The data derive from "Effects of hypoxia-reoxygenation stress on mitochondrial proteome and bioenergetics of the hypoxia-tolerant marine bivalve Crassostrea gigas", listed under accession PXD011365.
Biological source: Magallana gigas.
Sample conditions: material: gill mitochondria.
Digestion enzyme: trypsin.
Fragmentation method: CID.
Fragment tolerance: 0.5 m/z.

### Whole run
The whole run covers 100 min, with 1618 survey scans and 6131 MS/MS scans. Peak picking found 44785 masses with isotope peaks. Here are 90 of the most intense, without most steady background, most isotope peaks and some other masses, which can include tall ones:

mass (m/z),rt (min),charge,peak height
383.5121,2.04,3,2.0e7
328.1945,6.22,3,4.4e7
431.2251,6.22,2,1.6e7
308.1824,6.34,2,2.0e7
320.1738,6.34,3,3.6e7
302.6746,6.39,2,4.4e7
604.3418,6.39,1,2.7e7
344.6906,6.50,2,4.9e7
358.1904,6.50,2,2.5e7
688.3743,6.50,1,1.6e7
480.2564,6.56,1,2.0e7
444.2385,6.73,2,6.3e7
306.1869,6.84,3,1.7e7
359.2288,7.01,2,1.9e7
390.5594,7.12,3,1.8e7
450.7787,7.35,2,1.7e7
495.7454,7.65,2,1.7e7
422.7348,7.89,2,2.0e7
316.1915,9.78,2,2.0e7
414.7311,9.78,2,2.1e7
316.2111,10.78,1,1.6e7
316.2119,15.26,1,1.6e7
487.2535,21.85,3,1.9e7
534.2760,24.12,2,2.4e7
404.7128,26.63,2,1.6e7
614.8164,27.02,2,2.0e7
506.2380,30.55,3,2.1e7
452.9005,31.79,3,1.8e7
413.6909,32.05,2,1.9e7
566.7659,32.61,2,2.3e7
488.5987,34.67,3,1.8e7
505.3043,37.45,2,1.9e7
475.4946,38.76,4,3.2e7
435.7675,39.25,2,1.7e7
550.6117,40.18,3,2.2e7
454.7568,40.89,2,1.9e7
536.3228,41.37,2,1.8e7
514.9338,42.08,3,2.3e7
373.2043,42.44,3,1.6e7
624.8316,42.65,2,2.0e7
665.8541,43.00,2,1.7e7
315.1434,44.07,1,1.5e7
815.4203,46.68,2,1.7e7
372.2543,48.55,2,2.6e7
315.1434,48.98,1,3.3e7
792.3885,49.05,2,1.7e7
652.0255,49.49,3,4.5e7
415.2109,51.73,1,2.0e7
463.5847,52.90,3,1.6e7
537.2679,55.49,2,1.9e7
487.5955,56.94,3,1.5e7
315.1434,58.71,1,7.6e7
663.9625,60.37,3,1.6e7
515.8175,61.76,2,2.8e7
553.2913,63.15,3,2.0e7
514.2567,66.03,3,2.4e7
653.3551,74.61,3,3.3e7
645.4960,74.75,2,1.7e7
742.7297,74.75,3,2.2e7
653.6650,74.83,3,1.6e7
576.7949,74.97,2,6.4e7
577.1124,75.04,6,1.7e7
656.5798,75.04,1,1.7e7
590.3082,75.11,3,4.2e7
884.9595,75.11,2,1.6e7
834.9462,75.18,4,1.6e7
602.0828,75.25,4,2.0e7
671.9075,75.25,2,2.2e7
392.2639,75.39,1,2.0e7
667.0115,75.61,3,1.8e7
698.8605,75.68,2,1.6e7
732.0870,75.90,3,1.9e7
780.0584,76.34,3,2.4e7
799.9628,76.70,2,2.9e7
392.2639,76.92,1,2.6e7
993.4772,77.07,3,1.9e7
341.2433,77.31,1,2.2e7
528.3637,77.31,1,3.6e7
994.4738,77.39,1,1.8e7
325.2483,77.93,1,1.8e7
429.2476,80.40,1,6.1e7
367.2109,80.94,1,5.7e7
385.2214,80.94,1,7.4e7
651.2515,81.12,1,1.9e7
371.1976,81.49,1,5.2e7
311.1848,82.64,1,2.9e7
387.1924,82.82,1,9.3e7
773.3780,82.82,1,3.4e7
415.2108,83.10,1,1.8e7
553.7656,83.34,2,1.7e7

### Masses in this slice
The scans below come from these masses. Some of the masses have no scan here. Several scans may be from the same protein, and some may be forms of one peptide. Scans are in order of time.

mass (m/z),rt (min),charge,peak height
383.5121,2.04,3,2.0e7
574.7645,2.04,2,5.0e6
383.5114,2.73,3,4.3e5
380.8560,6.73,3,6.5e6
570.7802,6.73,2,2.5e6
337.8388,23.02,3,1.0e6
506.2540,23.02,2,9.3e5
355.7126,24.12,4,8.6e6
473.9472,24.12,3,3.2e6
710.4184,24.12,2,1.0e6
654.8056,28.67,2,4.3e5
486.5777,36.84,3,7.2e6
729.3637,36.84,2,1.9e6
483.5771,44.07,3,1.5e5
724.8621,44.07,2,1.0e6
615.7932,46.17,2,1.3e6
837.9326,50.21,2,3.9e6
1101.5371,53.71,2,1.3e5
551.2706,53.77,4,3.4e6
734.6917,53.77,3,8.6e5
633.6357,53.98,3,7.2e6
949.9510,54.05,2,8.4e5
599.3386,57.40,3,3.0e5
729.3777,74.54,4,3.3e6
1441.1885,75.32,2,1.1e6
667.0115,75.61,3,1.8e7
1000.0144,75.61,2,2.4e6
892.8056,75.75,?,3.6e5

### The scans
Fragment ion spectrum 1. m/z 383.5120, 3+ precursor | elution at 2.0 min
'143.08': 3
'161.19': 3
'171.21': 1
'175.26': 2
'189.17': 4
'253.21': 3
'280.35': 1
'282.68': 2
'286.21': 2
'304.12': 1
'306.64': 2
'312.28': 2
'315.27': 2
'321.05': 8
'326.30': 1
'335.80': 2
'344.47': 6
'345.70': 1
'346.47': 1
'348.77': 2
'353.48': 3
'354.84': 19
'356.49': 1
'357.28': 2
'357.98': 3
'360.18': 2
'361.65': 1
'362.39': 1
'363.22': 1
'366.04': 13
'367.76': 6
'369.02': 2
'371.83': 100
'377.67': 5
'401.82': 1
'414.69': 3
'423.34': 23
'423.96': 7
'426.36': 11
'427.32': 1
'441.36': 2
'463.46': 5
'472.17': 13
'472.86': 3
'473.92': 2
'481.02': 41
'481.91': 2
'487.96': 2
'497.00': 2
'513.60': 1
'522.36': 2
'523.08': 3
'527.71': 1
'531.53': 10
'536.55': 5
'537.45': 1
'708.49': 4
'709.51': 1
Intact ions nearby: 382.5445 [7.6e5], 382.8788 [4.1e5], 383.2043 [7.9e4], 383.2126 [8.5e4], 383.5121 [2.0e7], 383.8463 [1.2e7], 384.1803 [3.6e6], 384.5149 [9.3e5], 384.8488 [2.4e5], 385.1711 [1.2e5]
Assignments:
* 161.19 = a2
* 189.17 = b2
* 286.21 = b3-H2O
* 312.28 = y2
* 354.84 = y6²⁺ or y9³⁺
* 423.34 = y7²⁺ or b4-H2O
* 426.36 = y3
* 427.32 = y3 iso1
* 472.17 = y8-H2O²⁺ or y8-NH3²⁺
* 481.02 = y8²⁺
* 531.53 = y9²⁺
* 708.49 = y6
* 709.51 = y6 iso1
Potential peptides:
1) STDHGPQNHR (99%)
Source protein: 10-formyltetrahydrofolate dehydrogenase (A0A8W8LWV5, Magallana gigas)

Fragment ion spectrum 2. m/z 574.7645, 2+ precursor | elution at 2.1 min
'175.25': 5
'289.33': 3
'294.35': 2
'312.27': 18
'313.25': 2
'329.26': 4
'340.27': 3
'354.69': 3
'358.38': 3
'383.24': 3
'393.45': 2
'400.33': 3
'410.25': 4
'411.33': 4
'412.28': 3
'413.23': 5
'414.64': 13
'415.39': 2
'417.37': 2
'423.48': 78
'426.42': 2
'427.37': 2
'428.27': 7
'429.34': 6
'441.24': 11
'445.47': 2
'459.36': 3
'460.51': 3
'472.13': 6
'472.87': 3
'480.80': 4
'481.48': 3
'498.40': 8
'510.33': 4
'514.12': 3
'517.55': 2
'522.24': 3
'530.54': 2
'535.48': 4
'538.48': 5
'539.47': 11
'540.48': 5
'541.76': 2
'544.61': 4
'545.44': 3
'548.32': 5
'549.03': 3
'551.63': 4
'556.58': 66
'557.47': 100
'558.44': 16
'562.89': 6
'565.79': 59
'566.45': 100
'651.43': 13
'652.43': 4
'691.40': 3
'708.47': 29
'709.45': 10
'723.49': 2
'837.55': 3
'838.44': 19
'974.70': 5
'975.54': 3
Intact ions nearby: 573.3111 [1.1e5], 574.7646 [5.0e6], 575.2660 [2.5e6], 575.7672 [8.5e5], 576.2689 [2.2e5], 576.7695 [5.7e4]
The same neutral mass as scan 1, in a different charge state and at about the same time. Recurring here: scan 1's y2, y3 and y6.
Assignments:
* 175.25 = y1
* 294.35 = y2-H2O
* 312.27 = y2
* 413.23 = a4
* 423.48 = y7²⁺
* 426.42 = y3
* 441.24 = b4
* 498.40 = b5
* 565.79 = precursor-H2O²⁺
* 651.43 = y5
* 652.43 = y5 iso1
* 691.40 = y6-NH3
* 708.47 = y6
* 709.45 = y6 iso1
* 723.49 = b7
* 837.55 = b8
Potential peptides:
1) STDHGPQNHR (98%)
Source protein: 10-formyltetrahydrofolate dehydrogenase (A0A8W8LWV5, Magallana gigas)

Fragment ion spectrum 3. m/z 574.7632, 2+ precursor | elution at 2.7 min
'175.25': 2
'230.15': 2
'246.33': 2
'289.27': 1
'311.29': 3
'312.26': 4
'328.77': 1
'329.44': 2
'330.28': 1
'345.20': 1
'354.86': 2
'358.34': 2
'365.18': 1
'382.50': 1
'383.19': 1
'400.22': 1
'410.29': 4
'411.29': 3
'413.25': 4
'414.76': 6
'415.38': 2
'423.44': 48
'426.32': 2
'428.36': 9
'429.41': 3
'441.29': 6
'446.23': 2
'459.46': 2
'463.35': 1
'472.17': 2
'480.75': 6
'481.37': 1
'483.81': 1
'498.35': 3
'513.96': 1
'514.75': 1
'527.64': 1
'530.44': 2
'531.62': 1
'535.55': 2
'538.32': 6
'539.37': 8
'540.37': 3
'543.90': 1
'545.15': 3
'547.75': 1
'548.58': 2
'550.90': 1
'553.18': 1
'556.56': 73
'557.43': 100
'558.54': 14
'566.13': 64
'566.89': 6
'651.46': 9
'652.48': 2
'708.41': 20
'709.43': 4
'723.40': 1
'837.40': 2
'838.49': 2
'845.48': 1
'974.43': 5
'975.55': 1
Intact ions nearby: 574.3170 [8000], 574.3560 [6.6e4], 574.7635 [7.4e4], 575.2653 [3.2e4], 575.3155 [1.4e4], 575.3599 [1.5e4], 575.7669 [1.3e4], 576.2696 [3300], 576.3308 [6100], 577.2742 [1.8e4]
The same neutral mass as scan 1, at another charge. Recurring here: that scan's y2, y3, y6 and y8²⁺.
Assignments:
* 312.26 = y2
* 413.25 = a4
* 423.44 = y7²⁺
* 426.32 = y3
* 441.29 = b4
* 480.75 = y8²⁺
* 498.35 = b5
* 566.13 = precursor-H2O²⁺
* 651.46 = y5
* 652.48 = y5 iso1
* 708.41 = y6
* 709.43 = y6 iso1
* 974.43 = b9
* 975.55 = b9 iso1
Potential peptides:
1) STDHGPQNHR (99%)
Source protein: 10-formyltetrahydrofolate dehydrogenase (A0A8W8LWV5, Magallana gigas)

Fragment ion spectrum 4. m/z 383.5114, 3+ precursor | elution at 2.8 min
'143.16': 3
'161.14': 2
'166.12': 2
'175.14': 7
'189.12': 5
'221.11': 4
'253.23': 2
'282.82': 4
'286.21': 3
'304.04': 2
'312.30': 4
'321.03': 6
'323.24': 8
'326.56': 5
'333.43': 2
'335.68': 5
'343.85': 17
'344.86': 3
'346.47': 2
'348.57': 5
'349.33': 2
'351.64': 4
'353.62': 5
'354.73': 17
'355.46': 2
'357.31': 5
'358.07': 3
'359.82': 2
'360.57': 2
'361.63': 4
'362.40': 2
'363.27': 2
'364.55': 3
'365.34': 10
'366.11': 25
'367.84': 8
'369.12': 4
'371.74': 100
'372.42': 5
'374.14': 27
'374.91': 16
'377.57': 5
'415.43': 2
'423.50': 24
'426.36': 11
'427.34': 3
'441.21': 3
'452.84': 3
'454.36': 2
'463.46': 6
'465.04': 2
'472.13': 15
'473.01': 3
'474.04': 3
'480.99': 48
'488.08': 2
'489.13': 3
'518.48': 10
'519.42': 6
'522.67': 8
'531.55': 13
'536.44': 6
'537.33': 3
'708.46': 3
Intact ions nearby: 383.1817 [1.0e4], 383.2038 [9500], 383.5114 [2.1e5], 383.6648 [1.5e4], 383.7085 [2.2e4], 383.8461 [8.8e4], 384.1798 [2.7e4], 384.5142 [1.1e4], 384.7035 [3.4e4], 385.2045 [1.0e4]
Same neutral mass as scan 3, in a different charge state and at about the same time. Shared peaks include scan 3's b4, y2, y3, y6, y7²⁺ and y8²⁺.
Assignments:
* 161.14 = a2
* 175.14 = y1
* 189.12 = b2
* 304.04 = b3
* 312.30 = y2
* 354.73 = y6²⁺ or y9³⁺
* 423.50 = y7²⁺
* 426.36 = y3
* 427.34 = y3 iso1
* 441.21 = b4
* 472.13 = y8-H2O²⁺ or y8-NH3²⁺
* 480.99 = y8²⁺
* 531.55 = y9²⁺
* 708.46 = y6
Potential peptides:
1) STDHGPQNHR (99%)
Source protein: 10-formyltetrahydrofolate dehydrogenase (A0A8W8LWV5, Magallana gigas)

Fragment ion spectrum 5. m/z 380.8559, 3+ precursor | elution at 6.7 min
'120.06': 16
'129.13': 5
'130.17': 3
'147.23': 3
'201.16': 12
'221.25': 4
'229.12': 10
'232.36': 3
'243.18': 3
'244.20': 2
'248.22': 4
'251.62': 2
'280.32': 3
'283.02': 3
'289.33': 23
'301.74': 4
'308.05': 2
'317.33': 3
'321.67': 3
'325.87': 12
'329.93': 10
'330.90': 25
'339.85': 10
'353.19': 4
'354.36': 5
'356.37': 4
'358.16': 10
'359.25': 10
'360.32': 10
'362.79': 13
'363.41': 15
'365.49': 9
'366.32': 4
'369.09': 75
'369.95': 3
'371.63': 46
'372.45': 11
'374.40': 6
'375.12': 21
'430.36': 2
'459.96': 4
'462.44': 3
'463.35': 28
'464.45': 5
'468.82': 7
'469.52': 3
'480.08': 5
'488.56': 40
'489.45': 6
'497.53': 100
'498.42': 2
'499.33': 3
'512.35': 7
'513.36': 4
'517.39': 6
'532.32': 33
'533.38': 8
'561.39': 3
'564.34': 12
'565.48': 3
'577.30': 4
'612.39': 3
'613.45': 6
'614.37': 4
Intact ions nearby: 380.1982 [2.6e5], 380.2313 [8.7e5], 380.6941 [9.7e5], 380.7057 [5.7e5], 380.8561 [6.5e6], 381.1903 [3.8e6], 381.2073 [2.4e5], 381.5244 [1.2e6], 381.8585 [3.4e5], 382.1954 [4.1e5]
Assignments:
* 120.06 = imm. F
* 147.23 = y1
* 248.22 = y2
* 289.33 = b5²⁺
* 339.85 = b6²⁺
* 358.16 = y3-H2O
* 375.12 = precursor-H2O³⁺
* 463.35 = y4
* 464.45 = y4 iso1
* 497.53 = y9²⁺
* 564.34 = y5
* 565.48 = y5 iso1
* 577.30 = b5
Potential peptides:
1) FGKEDTSQTK (95%)
Source protein: 10-formyltetrahydrofolate dehydrogenase (A0A8W8LWV5, Magallana gigas)

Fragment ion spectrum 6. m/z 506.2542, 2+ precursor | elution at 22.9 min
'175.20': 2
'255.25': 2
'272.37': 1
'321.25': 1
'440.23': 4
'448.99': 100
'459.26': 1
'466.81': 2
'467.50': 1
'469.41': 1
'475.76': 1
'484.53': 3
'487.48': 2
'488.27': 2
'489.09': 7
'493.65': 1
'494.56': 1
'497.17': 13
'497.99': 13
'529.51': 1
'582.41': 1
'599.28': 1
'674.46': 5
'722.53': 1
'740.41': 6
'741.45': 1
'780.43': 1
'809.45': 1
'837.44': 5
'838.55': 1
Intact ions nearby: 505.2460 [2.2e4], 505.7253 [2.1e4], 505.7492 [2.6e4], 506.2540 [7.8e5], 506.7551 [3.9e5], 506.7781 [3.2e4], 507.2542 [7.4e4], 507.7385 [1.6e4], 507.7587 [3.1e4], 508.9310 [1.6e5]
Assignments:
* 175.20 = y1
* 448.99 = y7²⁺
* 497.17 = precursor-H2O²⁺
* 674.46 = b6
* 740.41 = y6
* 741.45 = y6 iso1
* 837.44 = b7
* 838.55 = b7 iso1
Potential peptides:
1) DRGTLMYR (99%)
Source protein: 10-formyltetrahydrofolate dehydrogenase (A0A8W8LWV5, Magallana gigas)

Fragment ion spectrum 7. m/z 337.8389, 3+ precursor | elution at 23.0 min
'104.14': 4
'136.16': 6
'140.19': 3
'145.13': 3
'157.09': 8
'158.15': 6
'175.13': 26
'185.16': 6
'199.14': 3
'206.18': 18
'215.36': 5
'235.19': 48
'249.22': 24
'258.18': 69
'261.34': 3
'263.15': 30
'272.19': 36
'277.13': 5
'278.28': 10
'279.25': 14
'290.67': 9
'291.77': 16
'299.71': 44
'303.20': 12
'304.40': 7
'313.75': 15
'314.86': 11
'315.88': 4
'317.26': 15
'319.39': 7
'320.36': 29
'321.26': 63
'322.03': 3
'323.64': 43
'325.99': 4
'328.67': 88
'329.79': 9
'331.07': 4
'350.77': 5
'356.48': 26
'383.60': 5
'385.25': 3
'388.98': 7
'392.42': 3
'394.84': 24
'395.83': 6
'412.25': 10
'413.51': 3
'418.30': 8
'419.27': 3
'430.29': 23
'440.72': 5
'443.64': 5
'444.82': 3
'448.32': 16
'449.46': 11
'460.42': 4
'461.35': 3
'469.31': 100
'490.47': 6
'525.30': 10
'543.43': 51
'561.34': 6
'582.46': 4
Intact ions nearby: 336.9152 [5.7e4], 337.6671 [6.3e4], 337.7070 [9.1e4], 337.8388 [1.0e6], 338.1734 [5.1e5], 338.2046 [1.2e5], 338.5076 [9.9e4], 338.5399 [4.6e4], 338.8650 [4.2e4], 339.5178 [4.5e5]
Assignments:
* 104.14 = imm. M
* 136.16 = imm. Y
* 175.13 = y1
* 235.19 = y3²⁺
* 272.19 = b2 or b5²⁺
* 291.77 = y4²⁺
* 299.71 = y7³⁺
* 321.26 = y2-NH3
* 412.25 = b4-H2O
* 430.29 = b4
* 469.31 = y3
* 525.30 = b5-H2O
* 543.43 = b5
* 582.46 = y4
Potential peptides:
1) DRGTLMYR (98%)
Source protein: 10-formyltetrahydrofolate dehydrogenase (A0A8W8LWV5, Magallana gigas)

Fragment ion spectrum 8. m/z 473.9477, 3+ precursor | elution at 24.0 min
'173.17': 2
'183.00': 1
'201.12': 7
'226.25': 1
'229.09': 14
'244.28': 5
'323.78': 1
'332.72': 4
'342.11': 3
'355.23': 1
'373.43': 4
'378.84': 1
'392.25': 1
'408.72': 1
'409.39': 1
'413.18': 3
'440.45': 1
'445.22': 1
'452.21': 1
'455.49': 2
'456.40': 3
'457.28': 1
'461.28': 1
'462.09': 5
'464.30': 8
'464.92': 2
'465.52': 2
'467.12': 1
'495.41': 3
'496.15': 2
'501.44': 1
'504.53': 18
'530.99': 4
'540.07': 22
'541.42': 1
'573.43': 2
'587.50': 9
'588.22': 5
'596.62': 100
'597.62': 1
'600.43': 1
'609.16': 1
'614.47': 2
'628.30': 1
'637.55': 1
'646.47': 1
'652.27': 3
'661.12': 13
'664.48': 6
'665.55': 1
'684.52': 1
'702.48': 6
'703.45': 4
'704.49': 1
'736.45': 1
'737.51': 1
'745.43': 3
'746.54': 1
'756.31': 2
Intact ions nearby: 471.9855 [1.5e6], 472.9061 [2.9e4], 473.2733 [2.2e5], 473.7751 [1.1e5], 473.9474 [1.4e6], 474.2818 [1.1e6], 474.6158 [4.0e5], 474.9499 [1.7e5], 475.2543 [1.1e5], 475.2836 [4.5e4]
Assignments:
* 201.12 = a2
* 229.09 = b2
* 332.72 = y6²⁺
* 342.11 = b3
* 413.18 = b4
* 504.53 = y10²⁺
* 540.07 = y11²⁺
* 587.50 = y12-H2O²⁺
* 596.62 = y12²⁺
* 661.12 = y13²⁺
* 664.48 = y6
* 665.55 = y6 iso1
Potential peptides:
1) VELAGASKPAIVHK (99%)
Source protein: 10-formyltetrahydrofolate dehydrogenase (A0A8W8LWV5, Magallana gigas)

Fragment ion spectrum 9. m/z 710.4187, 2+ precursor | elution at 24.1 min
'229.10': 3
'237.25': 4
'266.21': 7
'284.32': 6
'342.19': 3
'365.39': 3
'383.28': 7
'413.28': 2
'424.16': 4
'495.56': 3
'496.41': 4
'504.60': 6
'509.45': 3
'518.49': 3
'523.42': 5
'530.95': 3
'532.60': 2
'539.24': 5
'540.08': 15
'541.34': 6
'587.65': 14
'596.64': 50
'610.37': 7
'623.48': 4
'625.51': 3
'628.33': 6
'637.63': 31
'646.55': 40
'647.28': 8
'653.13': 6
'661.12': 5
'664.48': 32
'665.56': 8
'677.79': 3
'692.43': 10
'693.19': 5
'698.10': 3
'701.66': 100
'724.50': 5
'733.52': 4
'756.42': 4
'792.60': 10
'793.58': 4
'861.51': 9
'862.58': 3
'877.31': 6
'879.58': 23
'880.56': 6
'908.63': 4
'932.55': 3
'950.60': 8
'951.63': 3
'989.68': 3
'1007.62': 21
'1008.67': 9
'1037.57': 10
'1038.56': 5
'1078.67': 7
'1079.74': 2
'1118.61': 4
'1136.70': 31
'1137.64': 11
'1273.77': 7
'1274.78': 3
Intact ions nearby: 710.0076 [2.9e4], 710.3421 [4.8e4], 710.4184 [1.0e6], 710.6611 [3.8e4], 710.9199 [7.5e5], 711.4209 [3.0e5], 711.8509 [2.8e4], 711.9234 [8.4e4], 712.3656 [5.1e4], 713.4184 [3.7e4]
The same neutral mass as scan 8, at another charge and at about the same time. Recurring here: that scan's b2, b3, b4, y6, y11²⁺ and y12²⁺.
Assignments:
* 229.10 = b2
* 266.21 = y2-H2O
* 284.32 = y2
* 342.19 = b3
* 383.28 = y3
* 413.28 = b4
* 496.41 = y4
* 523.42 = b6-H2O
* 540.08 = y11²⁺
* 541.34 = b6
* 587.65 = y12-H2O²⁺
* 596.64 = y12²⁺
* 610.37 = b7-H2O
* 628.33 = b7
* 637.63 = b13²⁺
* 646.55 = y6-H2O
* 664.48 = y6
* 665.56 = y6 iso1
* 701.66 = precursor-H2O²⁺
* 756.42 = b8
* 792.60 = y7
* 793.58 = y7 iso1
* 861.51 = y8-H2O
* 879.58 = y8
* 880.56 = y8 iso1
* 932.55 = y9-H2O
* 950.60 = y9
* 951.63 = y9 iso1
* 989.68 = y10-H2O
* 1007.62 = y10
* 1008.67 = y10 iso1
* 1037.57 = b11
* 1038.56 = b11 iso1
* 1078.67 = y11
* 1079.74 = y11 iso1
* 1118.61 = b12-H2O
* 1136.70 = b12
* 1137.64 = b12 iso1
* 1273.77 = b13
* 1274.78 = b13 iso1
Potential peptides:
1) VELAGASKPAIVHK (99%)
Source protein: 10-formyltetrahydrofolate dehydrogenase (A0A8W8LWV5, Magallana gigas)

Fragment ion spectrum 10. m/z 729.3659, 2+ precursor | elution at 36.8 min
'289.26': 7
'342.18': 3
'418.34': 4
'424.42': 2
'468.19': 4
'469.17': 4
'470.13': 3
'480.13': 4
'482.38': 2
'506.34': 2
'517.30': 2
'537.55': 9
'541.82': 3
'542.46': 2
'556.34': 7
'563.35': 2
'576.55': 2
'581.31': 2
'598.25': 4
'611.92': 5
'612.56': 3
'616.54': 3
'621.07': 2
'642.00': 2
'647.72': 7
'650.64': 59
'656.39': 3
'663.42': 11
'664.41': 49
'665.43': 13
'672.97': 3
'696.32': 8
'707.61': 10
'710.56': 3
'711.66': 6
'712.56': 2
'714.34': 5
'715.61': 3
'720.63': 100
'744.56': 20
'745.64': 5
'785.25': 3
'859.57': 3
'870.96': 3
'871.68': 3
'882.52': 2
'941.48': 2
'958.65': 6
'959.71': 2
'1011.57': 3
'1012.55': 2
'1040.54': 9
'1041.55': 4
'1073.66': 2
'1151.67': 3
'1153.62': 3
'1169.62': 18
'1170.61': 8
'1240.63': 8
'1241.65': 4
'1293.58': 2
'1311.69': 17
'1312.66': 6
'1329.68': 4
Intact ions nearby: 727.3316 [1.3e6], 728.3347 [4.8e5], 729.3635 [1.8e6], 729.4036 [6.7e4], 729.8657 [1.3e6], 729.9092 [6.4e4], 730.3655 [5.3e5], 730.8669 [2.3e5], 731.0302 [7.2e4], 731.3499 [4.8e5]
Assignments:
* 289.26 = y3
* 418.34 = y4
* 482.38 = b5-H2O
* 517.30 = y5
* 537.55 = y10²⁺
* 581.31 = b6-H2O
* 650.64 = y12²⁺
* 696.32 = b7-H2O
* 714.34 = b7
* 720.63 = precursor-H2O²⁺
* 744.56 = y7
* 745.64 = y7 iso1
* 859.57 = y8
* 941.48 = b9
* 958.65 = y9
* 959.71 = y9 iso1
* 1040.54 = b10
* 1041.55 = b10 iso1
* 1073.66 = y10
* 1151.67 = b11-H2O
* 1169.62 = b11
* 1170.61 = b11 iso1
* 1240.63 = b12
* 1241.65 = b12 iso1
* 1293.58 = b13-H2O
* 1311.69 = b13
* 1312.66 = b13 iso1
Potential peptides:
1) GTPEDVDRAVEAAK (99%)
Source protein: 10-formyltetrahydrofolate dehydrogenase (A0A8W8LWV5, Magallana gigas)

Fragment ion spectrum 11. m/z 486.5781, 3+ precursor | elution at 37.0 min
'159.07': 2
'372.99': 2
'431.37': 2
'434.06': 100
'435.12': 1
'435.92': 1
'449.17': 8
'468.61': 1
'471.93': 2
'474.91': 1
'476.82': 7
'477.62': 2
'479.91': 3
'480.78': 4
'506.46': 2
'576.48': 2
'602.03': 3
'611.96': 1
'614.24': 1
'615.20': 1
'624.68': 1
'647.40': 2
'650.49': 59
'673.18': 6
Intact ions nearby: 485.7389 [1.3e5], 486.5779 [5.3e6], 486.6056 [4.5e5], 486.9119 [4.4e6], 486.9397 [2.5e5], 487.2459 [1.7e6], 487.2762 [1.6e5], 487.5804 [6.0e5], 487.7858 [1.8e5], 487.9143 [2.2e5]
Assignments:
* 372.99 = y7²⁺
* 434.06 = y12³⁺
* 479.91 = y9²⁺
* 480.78 = precursor-H2O³⁺
* 576.48 = b11-H2O²⁺
* 602.03 = y11²⁺
* 650.49 = y12²⁺
Potential peptides:
1) GTPEDVDRAVEAAK (90%)
Source protein: 10-formyltetrahydrofolate dehydrogenase (A0A8W8LWV5, Magallana gigas)

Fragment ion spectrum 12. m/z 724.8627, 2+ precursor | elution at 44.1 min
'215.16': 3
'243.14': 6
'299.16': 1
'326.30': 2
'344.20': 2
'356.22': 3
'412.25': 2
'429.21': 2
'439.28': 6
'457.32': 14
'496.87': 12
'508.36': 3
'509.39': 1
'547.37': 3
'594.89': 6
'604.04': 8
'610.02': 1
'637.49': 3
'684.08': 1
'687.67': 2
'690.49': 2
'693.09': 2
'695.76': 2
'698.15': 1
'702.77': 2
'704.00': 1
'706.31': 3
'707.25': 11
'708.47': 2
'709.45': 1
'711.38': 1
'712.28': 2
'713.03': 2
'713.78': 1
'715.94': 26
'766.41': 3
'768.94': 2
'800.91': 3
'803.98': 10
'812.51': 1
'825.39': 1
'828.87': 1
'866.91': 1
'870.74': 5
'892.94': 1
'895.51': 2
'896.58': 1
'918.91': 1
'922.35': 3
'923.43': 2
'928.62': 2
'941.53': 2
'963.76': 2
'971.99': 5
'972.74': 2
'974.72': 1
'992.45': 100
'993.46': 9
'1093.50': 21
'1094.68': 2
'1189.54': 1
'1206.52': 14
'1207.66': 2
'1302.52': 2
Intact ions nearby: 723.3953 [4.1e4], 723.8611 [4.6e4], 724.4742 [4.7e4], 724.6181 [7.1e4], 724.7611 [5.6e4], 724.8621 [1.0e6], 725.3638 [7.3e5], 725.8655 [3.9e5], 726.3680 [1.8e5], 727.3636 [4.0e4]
Assignments:
* 215.16 = a2
* 356.22 = b3
* 439.28 = b4-H2O
* 457.32 = b4
* 496.87 = y8²⁺
* 508.36 = y4
* 547.37 = y9²⁺
* 594.89 = y10-H2O²⁺
* 604.04 = y10²⁺
* 637.49 = y5
* 715.94 = precursor-H2O²⁺
* 766.41 = y6
* 941.53 = b8
* 992.45 = y8
* 993.46 = y8 iso1
* 1093.50 = y9
* 1094.68 = y9 iso1
* 1206.52 = y10
* 1207.66 = y10 iso1
* 1302.52 = b11
Potential peptides:
1) LELTPEEETM[+15.9949]IK (99%)
Source protein: 10-formyltetrahydrofolate dehydrogenase (A0A8W8LWV5, Magallana gigas)

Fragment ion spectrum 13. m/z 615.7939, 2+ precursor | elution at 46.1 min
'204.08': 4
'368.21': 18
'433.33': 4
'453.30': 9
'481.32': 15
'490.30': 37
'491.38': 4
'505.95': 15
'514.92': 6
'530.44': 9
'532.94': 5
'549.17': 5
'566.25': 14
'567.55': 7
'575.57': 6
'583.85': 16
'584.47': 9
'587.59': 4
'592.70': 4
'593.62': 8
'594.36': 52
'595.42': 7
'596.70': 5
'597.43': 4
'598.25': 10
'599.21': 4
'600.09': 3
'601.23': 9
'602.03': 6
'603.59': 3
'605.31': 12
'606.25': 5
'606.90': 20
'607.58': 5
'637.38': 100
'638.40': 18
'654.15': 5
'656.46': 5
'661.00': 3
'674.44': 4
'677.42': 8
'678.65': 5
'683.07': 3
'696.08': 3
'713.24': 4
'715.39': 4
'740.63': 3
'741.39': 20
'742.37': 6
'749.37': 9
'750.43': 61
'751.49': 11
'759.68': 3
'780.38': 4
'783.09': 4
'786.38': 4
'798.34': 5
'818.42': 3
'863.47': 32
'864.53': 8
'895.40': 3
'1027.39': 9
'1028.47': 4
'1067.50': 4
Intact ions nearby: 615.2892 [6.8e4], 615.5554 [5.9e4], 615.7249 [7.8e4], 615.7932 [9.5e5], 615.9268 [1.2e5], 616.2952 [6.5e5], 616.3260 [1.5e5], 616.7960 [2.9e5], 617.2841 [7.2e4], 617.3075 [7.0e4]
Assignments:
* 368.21 = b3
* 433.33 = y4
* 453.30 = a4
* 481.32 = b4
* 490.30 = y5
* 491.38 = y5 iso1
* 505.95 = y9²⁺
* 594.36 = b5
* 595.42 = b5 iso1
* 606.90 = precursor-H2O²⁺
* 637.38 = y6
* 638.40 = y6 iso1
* 741.39 = b6
* 742.37 = b6 iso1
* 750.43 = y7
* 751.49 = y7 iso1
* 780.38 = b7-H2O
* 798.34 = b7
* 863.47 = y8
* 864.53 = y8 iso1
* 895.40 = b8-NH3
* 1027.39 = b9
* 1028.47 = b9 iso1
Potential peptides:
1) YGM[+15.9949]IIFGNDGK (99%)
Source protein: 10-formyltetrahydrofolate dehydrogenase (A0A8W8LWV5, Magallana gigas)

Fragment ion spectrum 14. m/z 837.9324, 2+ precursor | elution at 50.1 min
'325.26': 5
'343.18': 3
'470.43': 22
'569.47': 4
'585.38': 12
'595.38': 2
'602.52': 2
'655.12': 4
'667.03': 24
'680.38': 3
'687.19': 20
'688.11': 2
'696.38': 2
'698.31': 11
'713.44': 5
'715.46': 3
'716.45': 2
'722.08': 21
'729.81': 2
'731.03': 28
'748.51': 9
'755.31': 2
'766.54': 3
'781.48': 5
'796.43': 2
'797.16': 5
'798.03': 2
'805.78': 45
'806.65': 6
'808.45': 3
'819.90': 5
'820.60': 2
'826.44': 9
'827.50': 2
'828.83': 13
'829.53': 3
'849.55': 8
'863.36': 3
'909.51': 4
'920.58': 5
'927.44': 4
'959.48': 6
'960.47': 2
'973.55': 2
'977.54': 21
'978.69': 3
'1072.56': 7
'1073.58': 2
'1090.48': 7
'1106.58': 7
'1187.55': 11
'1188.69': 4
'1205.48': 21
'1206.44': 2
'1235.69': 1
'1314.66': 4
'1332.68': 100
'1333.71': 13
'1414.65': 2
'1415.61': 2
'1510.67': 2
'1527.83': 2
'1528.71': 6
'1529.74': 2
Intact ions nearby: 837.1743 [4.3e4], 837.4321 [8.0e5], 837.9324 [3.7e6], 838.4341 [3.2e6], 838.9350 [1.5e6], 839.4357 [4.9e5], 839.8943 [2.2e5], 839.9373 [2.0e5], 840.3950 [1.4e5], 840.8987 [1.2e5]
Assignments:
* 325.26 = b3-H2O
* 343.18 = b3
* 470.43 = y4
* 585.38 = y5
* 667.03 = y12²⁺
* 680.38 = b6-H2O
* 698.31 = b6
* 722.08 = y13-H2O²⁺
* 731.03 = y13²⁺
* 748.51 = y6
* 755.31 = b7
* 781.48 = y14²⁺
* 808.45 = b8-H2O
* 826.44 = b8
* 827.50 = b8 iso1
* 828.83 = precursor-H2O²⁺
* 849.55 = y7
* 909.51 = b9-H2O
* 920.58 = y8
* 927.44 = b9
* 959.48 = y9-H2O
* 977.54 = y9
* 978.69 = y9 iso1
* 1072.56 = b10-H2O
* 1090.48 = b10
* 1106.58 = y10
* 1187.55 = b11-H2O
* 1188.69 = b11-H2O iso1
* 1205.48 = b11
* 1206.44 = b11 iso1
* 1314.66 = y12-H2O
* 1332.68 = y12
* 1333.71 = y12 iso1
* 1510.67 = b14-H2O
* 1528.71 = b14
* 1529.74 = b14 iso1
Potential peptides:
1) ITQPEEGATYDPLLK (99%)
Source protein: 10-formyltetrahydrofolate dehydrogenase (A0A8W8LWV5, Magallana gigas)

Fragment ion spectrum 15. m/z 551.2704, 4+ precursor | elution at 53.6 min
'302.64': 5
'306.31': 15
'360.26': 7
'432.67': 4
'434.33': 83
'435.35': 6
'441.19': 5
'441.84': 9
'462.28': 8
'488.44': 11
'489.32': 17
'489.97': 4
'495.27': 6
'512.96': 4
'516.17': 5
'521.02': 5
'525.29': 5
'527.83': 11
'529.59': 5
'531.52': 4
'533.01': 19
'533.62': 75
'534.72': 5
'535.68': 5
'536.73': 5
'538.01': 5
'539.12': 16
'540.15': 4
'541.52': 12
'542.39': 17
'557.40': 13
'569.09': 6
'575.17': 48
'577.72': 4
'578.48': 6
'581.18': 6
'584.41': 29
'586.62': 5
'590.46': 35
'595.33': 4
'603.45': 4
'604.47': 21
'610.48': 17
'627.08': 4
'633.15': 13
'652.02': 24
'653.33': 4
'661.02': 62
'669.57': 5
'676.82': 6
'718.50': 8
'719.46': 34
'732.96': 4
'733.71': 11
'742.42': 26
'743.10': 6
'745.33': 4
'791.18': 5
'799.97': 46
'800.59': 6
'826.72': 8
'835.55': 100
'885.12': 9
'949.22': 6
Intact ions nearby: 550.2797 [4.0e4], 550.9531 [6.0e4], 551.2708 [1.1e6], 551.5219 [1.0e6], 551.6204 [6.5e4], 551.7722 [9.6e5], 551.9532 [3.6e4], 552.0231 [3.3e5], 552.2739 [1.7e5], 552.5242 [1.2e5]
Assignments:
* 306.31 = y2
* 434.33 = y3
* 435.35 = y3 iso1
* 441.84 = y7²⁺
* 488.44 = b8²⁺
* 590.46 = b15³⁺
* 603.45 = b5
* 604.47 = y5
* 610.48 = b10²⁺
* 633.15 = b16³⁺
* 652.02 = b11-H2O²⁺
* 661.02 = b11²⁺
* 718.50 = b6
* 719.46 = y6
* 733.71 = b12-H2O²⁺
* 742.42 = b12²⁺
* 799.97 = b13²⁺
* 826.72 = b14-H2O²⁺
* 835.55 = b14²⁺
* 885.12 = b15²⁺
* 949.22 = b16²⁺
Potential peptides:
1) FRGIEDKEPFTYDAVQMR (99%)
Source protein: 10-formyltetrahydrofolate dehydrogenase (A0A8W8LWV5, Magallana gigas)

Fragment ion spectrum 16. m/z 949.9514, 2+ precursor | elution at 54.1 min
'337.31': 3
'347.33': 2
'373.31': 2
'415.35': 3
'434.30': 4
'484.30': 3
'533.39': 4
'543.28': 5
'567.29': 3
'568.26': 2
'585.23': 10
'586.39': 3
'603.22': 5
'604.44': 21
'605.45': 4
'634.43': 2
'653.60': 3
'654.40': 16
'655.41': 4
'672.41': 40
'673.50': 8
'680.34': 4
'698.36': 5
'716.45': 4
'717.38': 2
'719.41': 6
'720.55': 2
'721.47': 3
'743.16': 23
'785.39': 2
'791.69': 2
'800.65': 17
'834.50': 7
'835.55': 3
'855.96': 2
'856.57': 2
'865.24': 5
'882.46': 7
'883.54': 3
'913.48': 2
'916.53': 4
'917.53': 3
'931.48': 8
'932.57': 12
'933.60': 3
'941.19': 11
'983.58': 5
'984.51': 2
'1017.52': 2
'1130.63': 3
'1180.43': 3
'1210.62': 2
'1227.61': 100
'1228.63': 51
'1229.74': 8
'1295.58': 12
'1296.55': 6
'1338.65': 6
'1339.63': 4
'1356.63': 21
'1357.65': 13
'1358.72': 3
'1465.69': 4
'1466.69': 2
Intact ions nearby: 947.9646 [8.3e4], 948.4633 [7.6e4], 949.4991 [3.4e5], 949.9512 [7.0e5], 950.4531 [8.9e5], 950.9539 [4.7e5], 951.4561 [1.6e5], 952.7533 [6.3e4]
Relative to scan 15, this peptide measures about 303.16 Da lighter. Shared peaks include scan 15's y3, y5 and y6. Shifted by that mass: scan 15's b6 to 415.35 (b4 here).
Assignments:
* 415.35 = b4
* 434.30 = y3
* 533.39 = y4
* 543.28 = b5
* 604.44 = y5
* 605.45 = y5 iso1
* 654.40 = b6-H2O
* 672.41 = b6
* 673.50 = b6 iso1
* 719.41 = y6
* 720.55 = y6 iso1
* 743.16 = y12²⁺
* 800.65 = y13²⁺
* 882.46 = y7
* 883.54 = y7 iso1
* 916.53 = b8
* 917.53 = b8 iso1
* 941.19 = precursor-H2O²⁺
* 983.58 = y8
* 984.51 = y8 iso1
* 1017.52 = b9
* 1130.63 = y9
* 1210.62 = y10-NH3
* 1227.61 = y10
* 1228.63 = y10 iso1
* 1295.58 = b11
* 1296.55 = b11 iso1
* 1356.63 = y11
* 1357.65 = y11 iso1
* 1465.69 = b13
Potential peptides:
1) GIEDKEPFTYDAVQMR (99%)
Source protein: 10-formyltetrahydrofolate dehydrogenase (A0A8W8LWV5, Magallana gigas)

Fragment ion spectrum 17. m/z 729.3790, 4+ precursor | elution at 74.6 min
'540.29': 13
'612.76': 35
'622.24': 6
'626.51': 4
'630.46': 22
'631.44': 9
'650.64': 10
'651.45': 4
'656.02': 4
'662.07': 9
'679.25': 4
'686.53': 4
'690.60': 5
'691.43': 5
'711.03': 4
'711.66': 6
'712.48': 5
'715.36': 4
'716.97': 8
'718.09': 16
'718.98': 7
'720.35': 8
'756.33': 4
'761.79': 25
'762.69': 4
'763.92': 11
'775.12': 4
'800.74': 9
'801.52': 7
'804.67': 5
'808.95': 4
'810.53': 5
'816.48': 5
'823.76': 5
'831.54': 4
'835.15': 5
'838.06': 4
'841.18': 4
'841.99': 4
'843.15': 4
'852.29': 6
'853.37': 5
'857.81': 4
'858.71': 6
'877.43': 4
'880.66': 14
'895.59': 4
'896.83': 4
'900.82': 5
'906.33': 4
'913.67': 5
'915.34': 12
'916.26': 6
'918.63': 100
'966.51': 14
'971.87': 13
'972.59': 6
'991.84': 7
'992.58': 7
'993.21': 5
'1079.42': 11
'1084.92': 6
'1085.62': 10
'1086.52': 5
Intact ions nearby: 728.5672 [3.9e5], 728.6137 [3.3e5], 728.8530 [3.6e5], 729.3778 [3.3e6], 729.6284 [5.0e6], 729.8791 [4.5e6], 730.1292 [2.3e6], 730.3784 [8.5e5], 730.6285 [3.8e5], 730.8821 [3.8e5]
Assignments:
* 612.76 = y18³⁺
* 650.64 = y19³⁺
* 763.92 = y22³⁺
* 880.66 = y26³⁺
* 918.63 = y18²⁺
* 1079.42 = b11 or y21-H2O²⁺
Potential peptides:
1) AGFPPGVINILPGPGSSIGQAMSEHPDIR (80%)
Source protein: 10-formyltetrahydrofolate dehydrogenase (A0A8W8LWV5, Magallana gigas), if the peptide is right

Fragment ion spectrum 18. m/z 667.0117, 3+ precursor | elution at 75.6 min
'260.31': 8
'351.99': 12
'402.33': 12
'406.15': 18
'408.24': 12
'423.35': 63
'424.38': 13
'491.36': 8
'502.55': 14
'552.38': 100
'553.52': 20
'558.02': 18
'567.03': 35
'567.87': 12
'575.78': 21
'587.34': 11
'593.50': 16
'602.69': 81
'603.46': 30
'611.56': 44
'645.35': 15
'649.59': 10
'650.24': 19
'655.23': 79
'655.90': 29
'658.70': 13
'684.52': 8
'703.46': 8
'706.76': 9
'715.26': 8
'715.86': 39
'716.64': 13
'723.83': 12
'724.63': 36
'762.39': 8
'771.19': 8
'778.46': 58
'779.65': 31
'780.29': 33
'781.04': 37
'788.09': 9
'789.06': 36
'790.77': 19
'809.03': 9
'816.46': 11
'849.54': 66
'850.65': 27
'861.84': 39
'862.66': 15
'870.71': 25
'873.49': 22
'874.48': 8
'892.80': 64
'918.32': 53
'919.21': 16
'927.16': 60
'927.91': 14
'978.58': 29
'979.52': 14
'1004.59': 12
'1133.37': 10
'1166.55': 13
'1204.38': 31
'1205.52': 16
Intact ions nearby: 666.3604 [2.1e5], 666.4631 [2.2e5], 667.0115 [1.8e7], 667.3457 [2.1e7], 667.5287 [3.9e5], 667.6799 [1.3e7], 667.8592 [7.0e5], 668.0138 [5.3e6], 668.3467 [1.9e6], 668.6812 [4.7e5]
Assignments:
* 260.31 = y2
* 423.35 = y3
* 424.38 = y3 iso1
* 552.38 = y4
* 553.52 = y4 iso1
* 567.03 = b11-H2O²⁺
* 575.78 = b11²⁺
* 587.34 = b6-H2O
* 611.56 = b12²⁺
* 703.46 = b7-NH3
* 715.26 = b14-H2O²⁺
* 724.63 = b14²⁺
* 762.39 = y13²⁺
* 778.46 = y6
* 779.65 = y6 iso1
* 789.06 = b15²⁺
* 790.77 = y14²⁺
* 816.46 = b8-NH3
* 849.54 = y7
* 850.65 = y7 iso1
* 870.71 = b16²⁺
* 892.80 = y16²⁺
* 927.16 = b17²⁺
* 978.58 = y8
* 979.52 = y8 iso1
* 1166.55 = y10
Potential peptides:
1) QSGFGKDLGMEALLEYLK (99%)
Source protein: 10-formyltetrahydrofolate dehydrogenase (A0A8W8LWV5, Magallana gigas)

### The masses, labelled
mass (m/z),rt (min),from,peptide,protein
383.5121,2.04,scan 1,STDHGPQNHR,10-formyltetrahydrofolate dehydrogenase (A0A8W8LWV5)
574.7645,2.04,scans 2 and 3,STDHGPQNHR,10-formyltetrahydrofolate dehydrogenase (A0A8W8LWV5)
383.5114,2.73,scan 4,STDHGPQNHR,10-formyltetrahydrofolate dehydrogenase (A0A8W8LWV5)
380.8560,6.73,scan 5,FGKEDTSQTK,10-formyltetrahydrofolate dehydrogenase (A0A8W8LWV5)
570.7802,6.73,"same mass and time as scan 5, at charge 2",FGKEDTSQTK,10-formyltetrahydrofolate dehydrogenase (A0A8W8LWV5)
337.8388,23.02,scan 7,DRGTLMYR,10-formyltetrahydrofolate dehydrogenase (A0A8W8LWV5)
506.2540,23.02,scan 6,DRGTLMYR,10-formyltetrahydrofolate dehydrogenase (A0A8W8LWV5)
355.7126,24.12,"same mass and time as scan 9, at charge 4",VELAGASKPAIVHK,10-formyltetrahydrofolate dehydrogenase (A0A8W8LWV5)
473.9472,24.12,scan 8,VELAGASKPAIVHK,10-formyltetrahydrofolate dehydrogenase (A0A8W8LWV5)
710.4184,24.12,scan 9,VELAGASKPAIVHK,10-formyltetrahydrofolate dehydrogenase (A0A8W8LWV5)
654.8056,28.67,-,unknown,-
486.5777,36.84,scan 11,GTPEDVDRAVEAAK,10-formyltetrahydrofolate dehydrogenase (A0A8W8LWV5)
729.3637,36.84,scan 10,GTPEDVDRAVEAAK,10-formyltetrahydrofolate dehydrogenase (A0A8W8LWV5)
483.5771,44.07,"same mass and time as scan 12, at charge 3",LELTPEEETM[+15.9949]IK,10-formyltetrahydrofolate dehydrogenase (A0A8W8LWV5)
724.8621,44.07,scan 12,LELTPEEETM[+15.9949]IK,10-formyltetrahydrofolate dehydrogenase (A0A8W8LWV5)
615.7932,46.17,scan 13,YGM[+15.9949]IIFGNDGK,10-formyltetrahydrofolate dehydrogenase (A0A8W8LWV5)
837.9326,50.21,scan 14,ITQPEEGATYDPLLK,10-formyltetrahydrofolate dehydrogenase (A0A8W8LWV5)
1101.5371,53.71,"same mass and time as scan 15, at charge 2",FRGIEDKEPFTYDAVQMR,10-formyltetrahydrofolate dehydrogenase (A0A8W8LWV5)
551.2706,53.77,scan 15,FRGIEDKEPFTYDAVQMR,10-formyltetrahydrofolate dehydrogenase (A0A8W8LWV5)
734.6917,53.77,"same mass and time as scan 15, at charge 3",FRGIEDKEPFTYDAVQMR,10-formyltetrahydrofolate dehydrogenase (A0A8W8LWV5)
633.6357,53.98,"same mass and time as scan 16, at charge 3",GIEDKEPFTYDAVQMR,10-formyltetrahydrofolate dehydrogenase (A0A8W8LWV5)
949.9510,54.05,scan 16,GIEDKEPFTYDAVQMR,10-formyltetrahydrofolate dehydrogenase (A0A8W8LWV5)
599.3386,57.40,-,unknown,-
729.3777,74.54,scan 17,AGFPPGVINILPGPGSSIGQAMSEHPDIR (uncertain),"10-formyltetrahydrofolate dehydrogenase (A0A8W8LWV5), if the peptide is right"
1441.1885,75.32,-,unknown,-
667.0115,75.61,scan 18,QSGFGKDLGMEALLEYLK,10-formyltetrahydrofolate dehydrogenase (A0A8W8LWV5)
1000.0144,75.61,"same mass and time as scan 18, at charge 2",QSGFGKDLGMEALLEYLK,10-formyltetrahydrofolate dehydrogenase (A0A8W8LWV5)
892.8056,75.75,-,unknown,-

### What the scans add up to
- Scans 1, 2, 3, 4, 5, 6, 7, 8, 9, 10, 11, 12, 13, 14, 15, 16 and 18: 11 peptides of 10-formyltetrahydrofolate dehydrogenase (A0A8W8LWV5, Magallana gigas). These scans cover residues 191-205, 260-284, 304-325, 393-410, 454-467, 482-489, 741-750 and 875-892 of its 904 residues. Scan 17 may belong here too.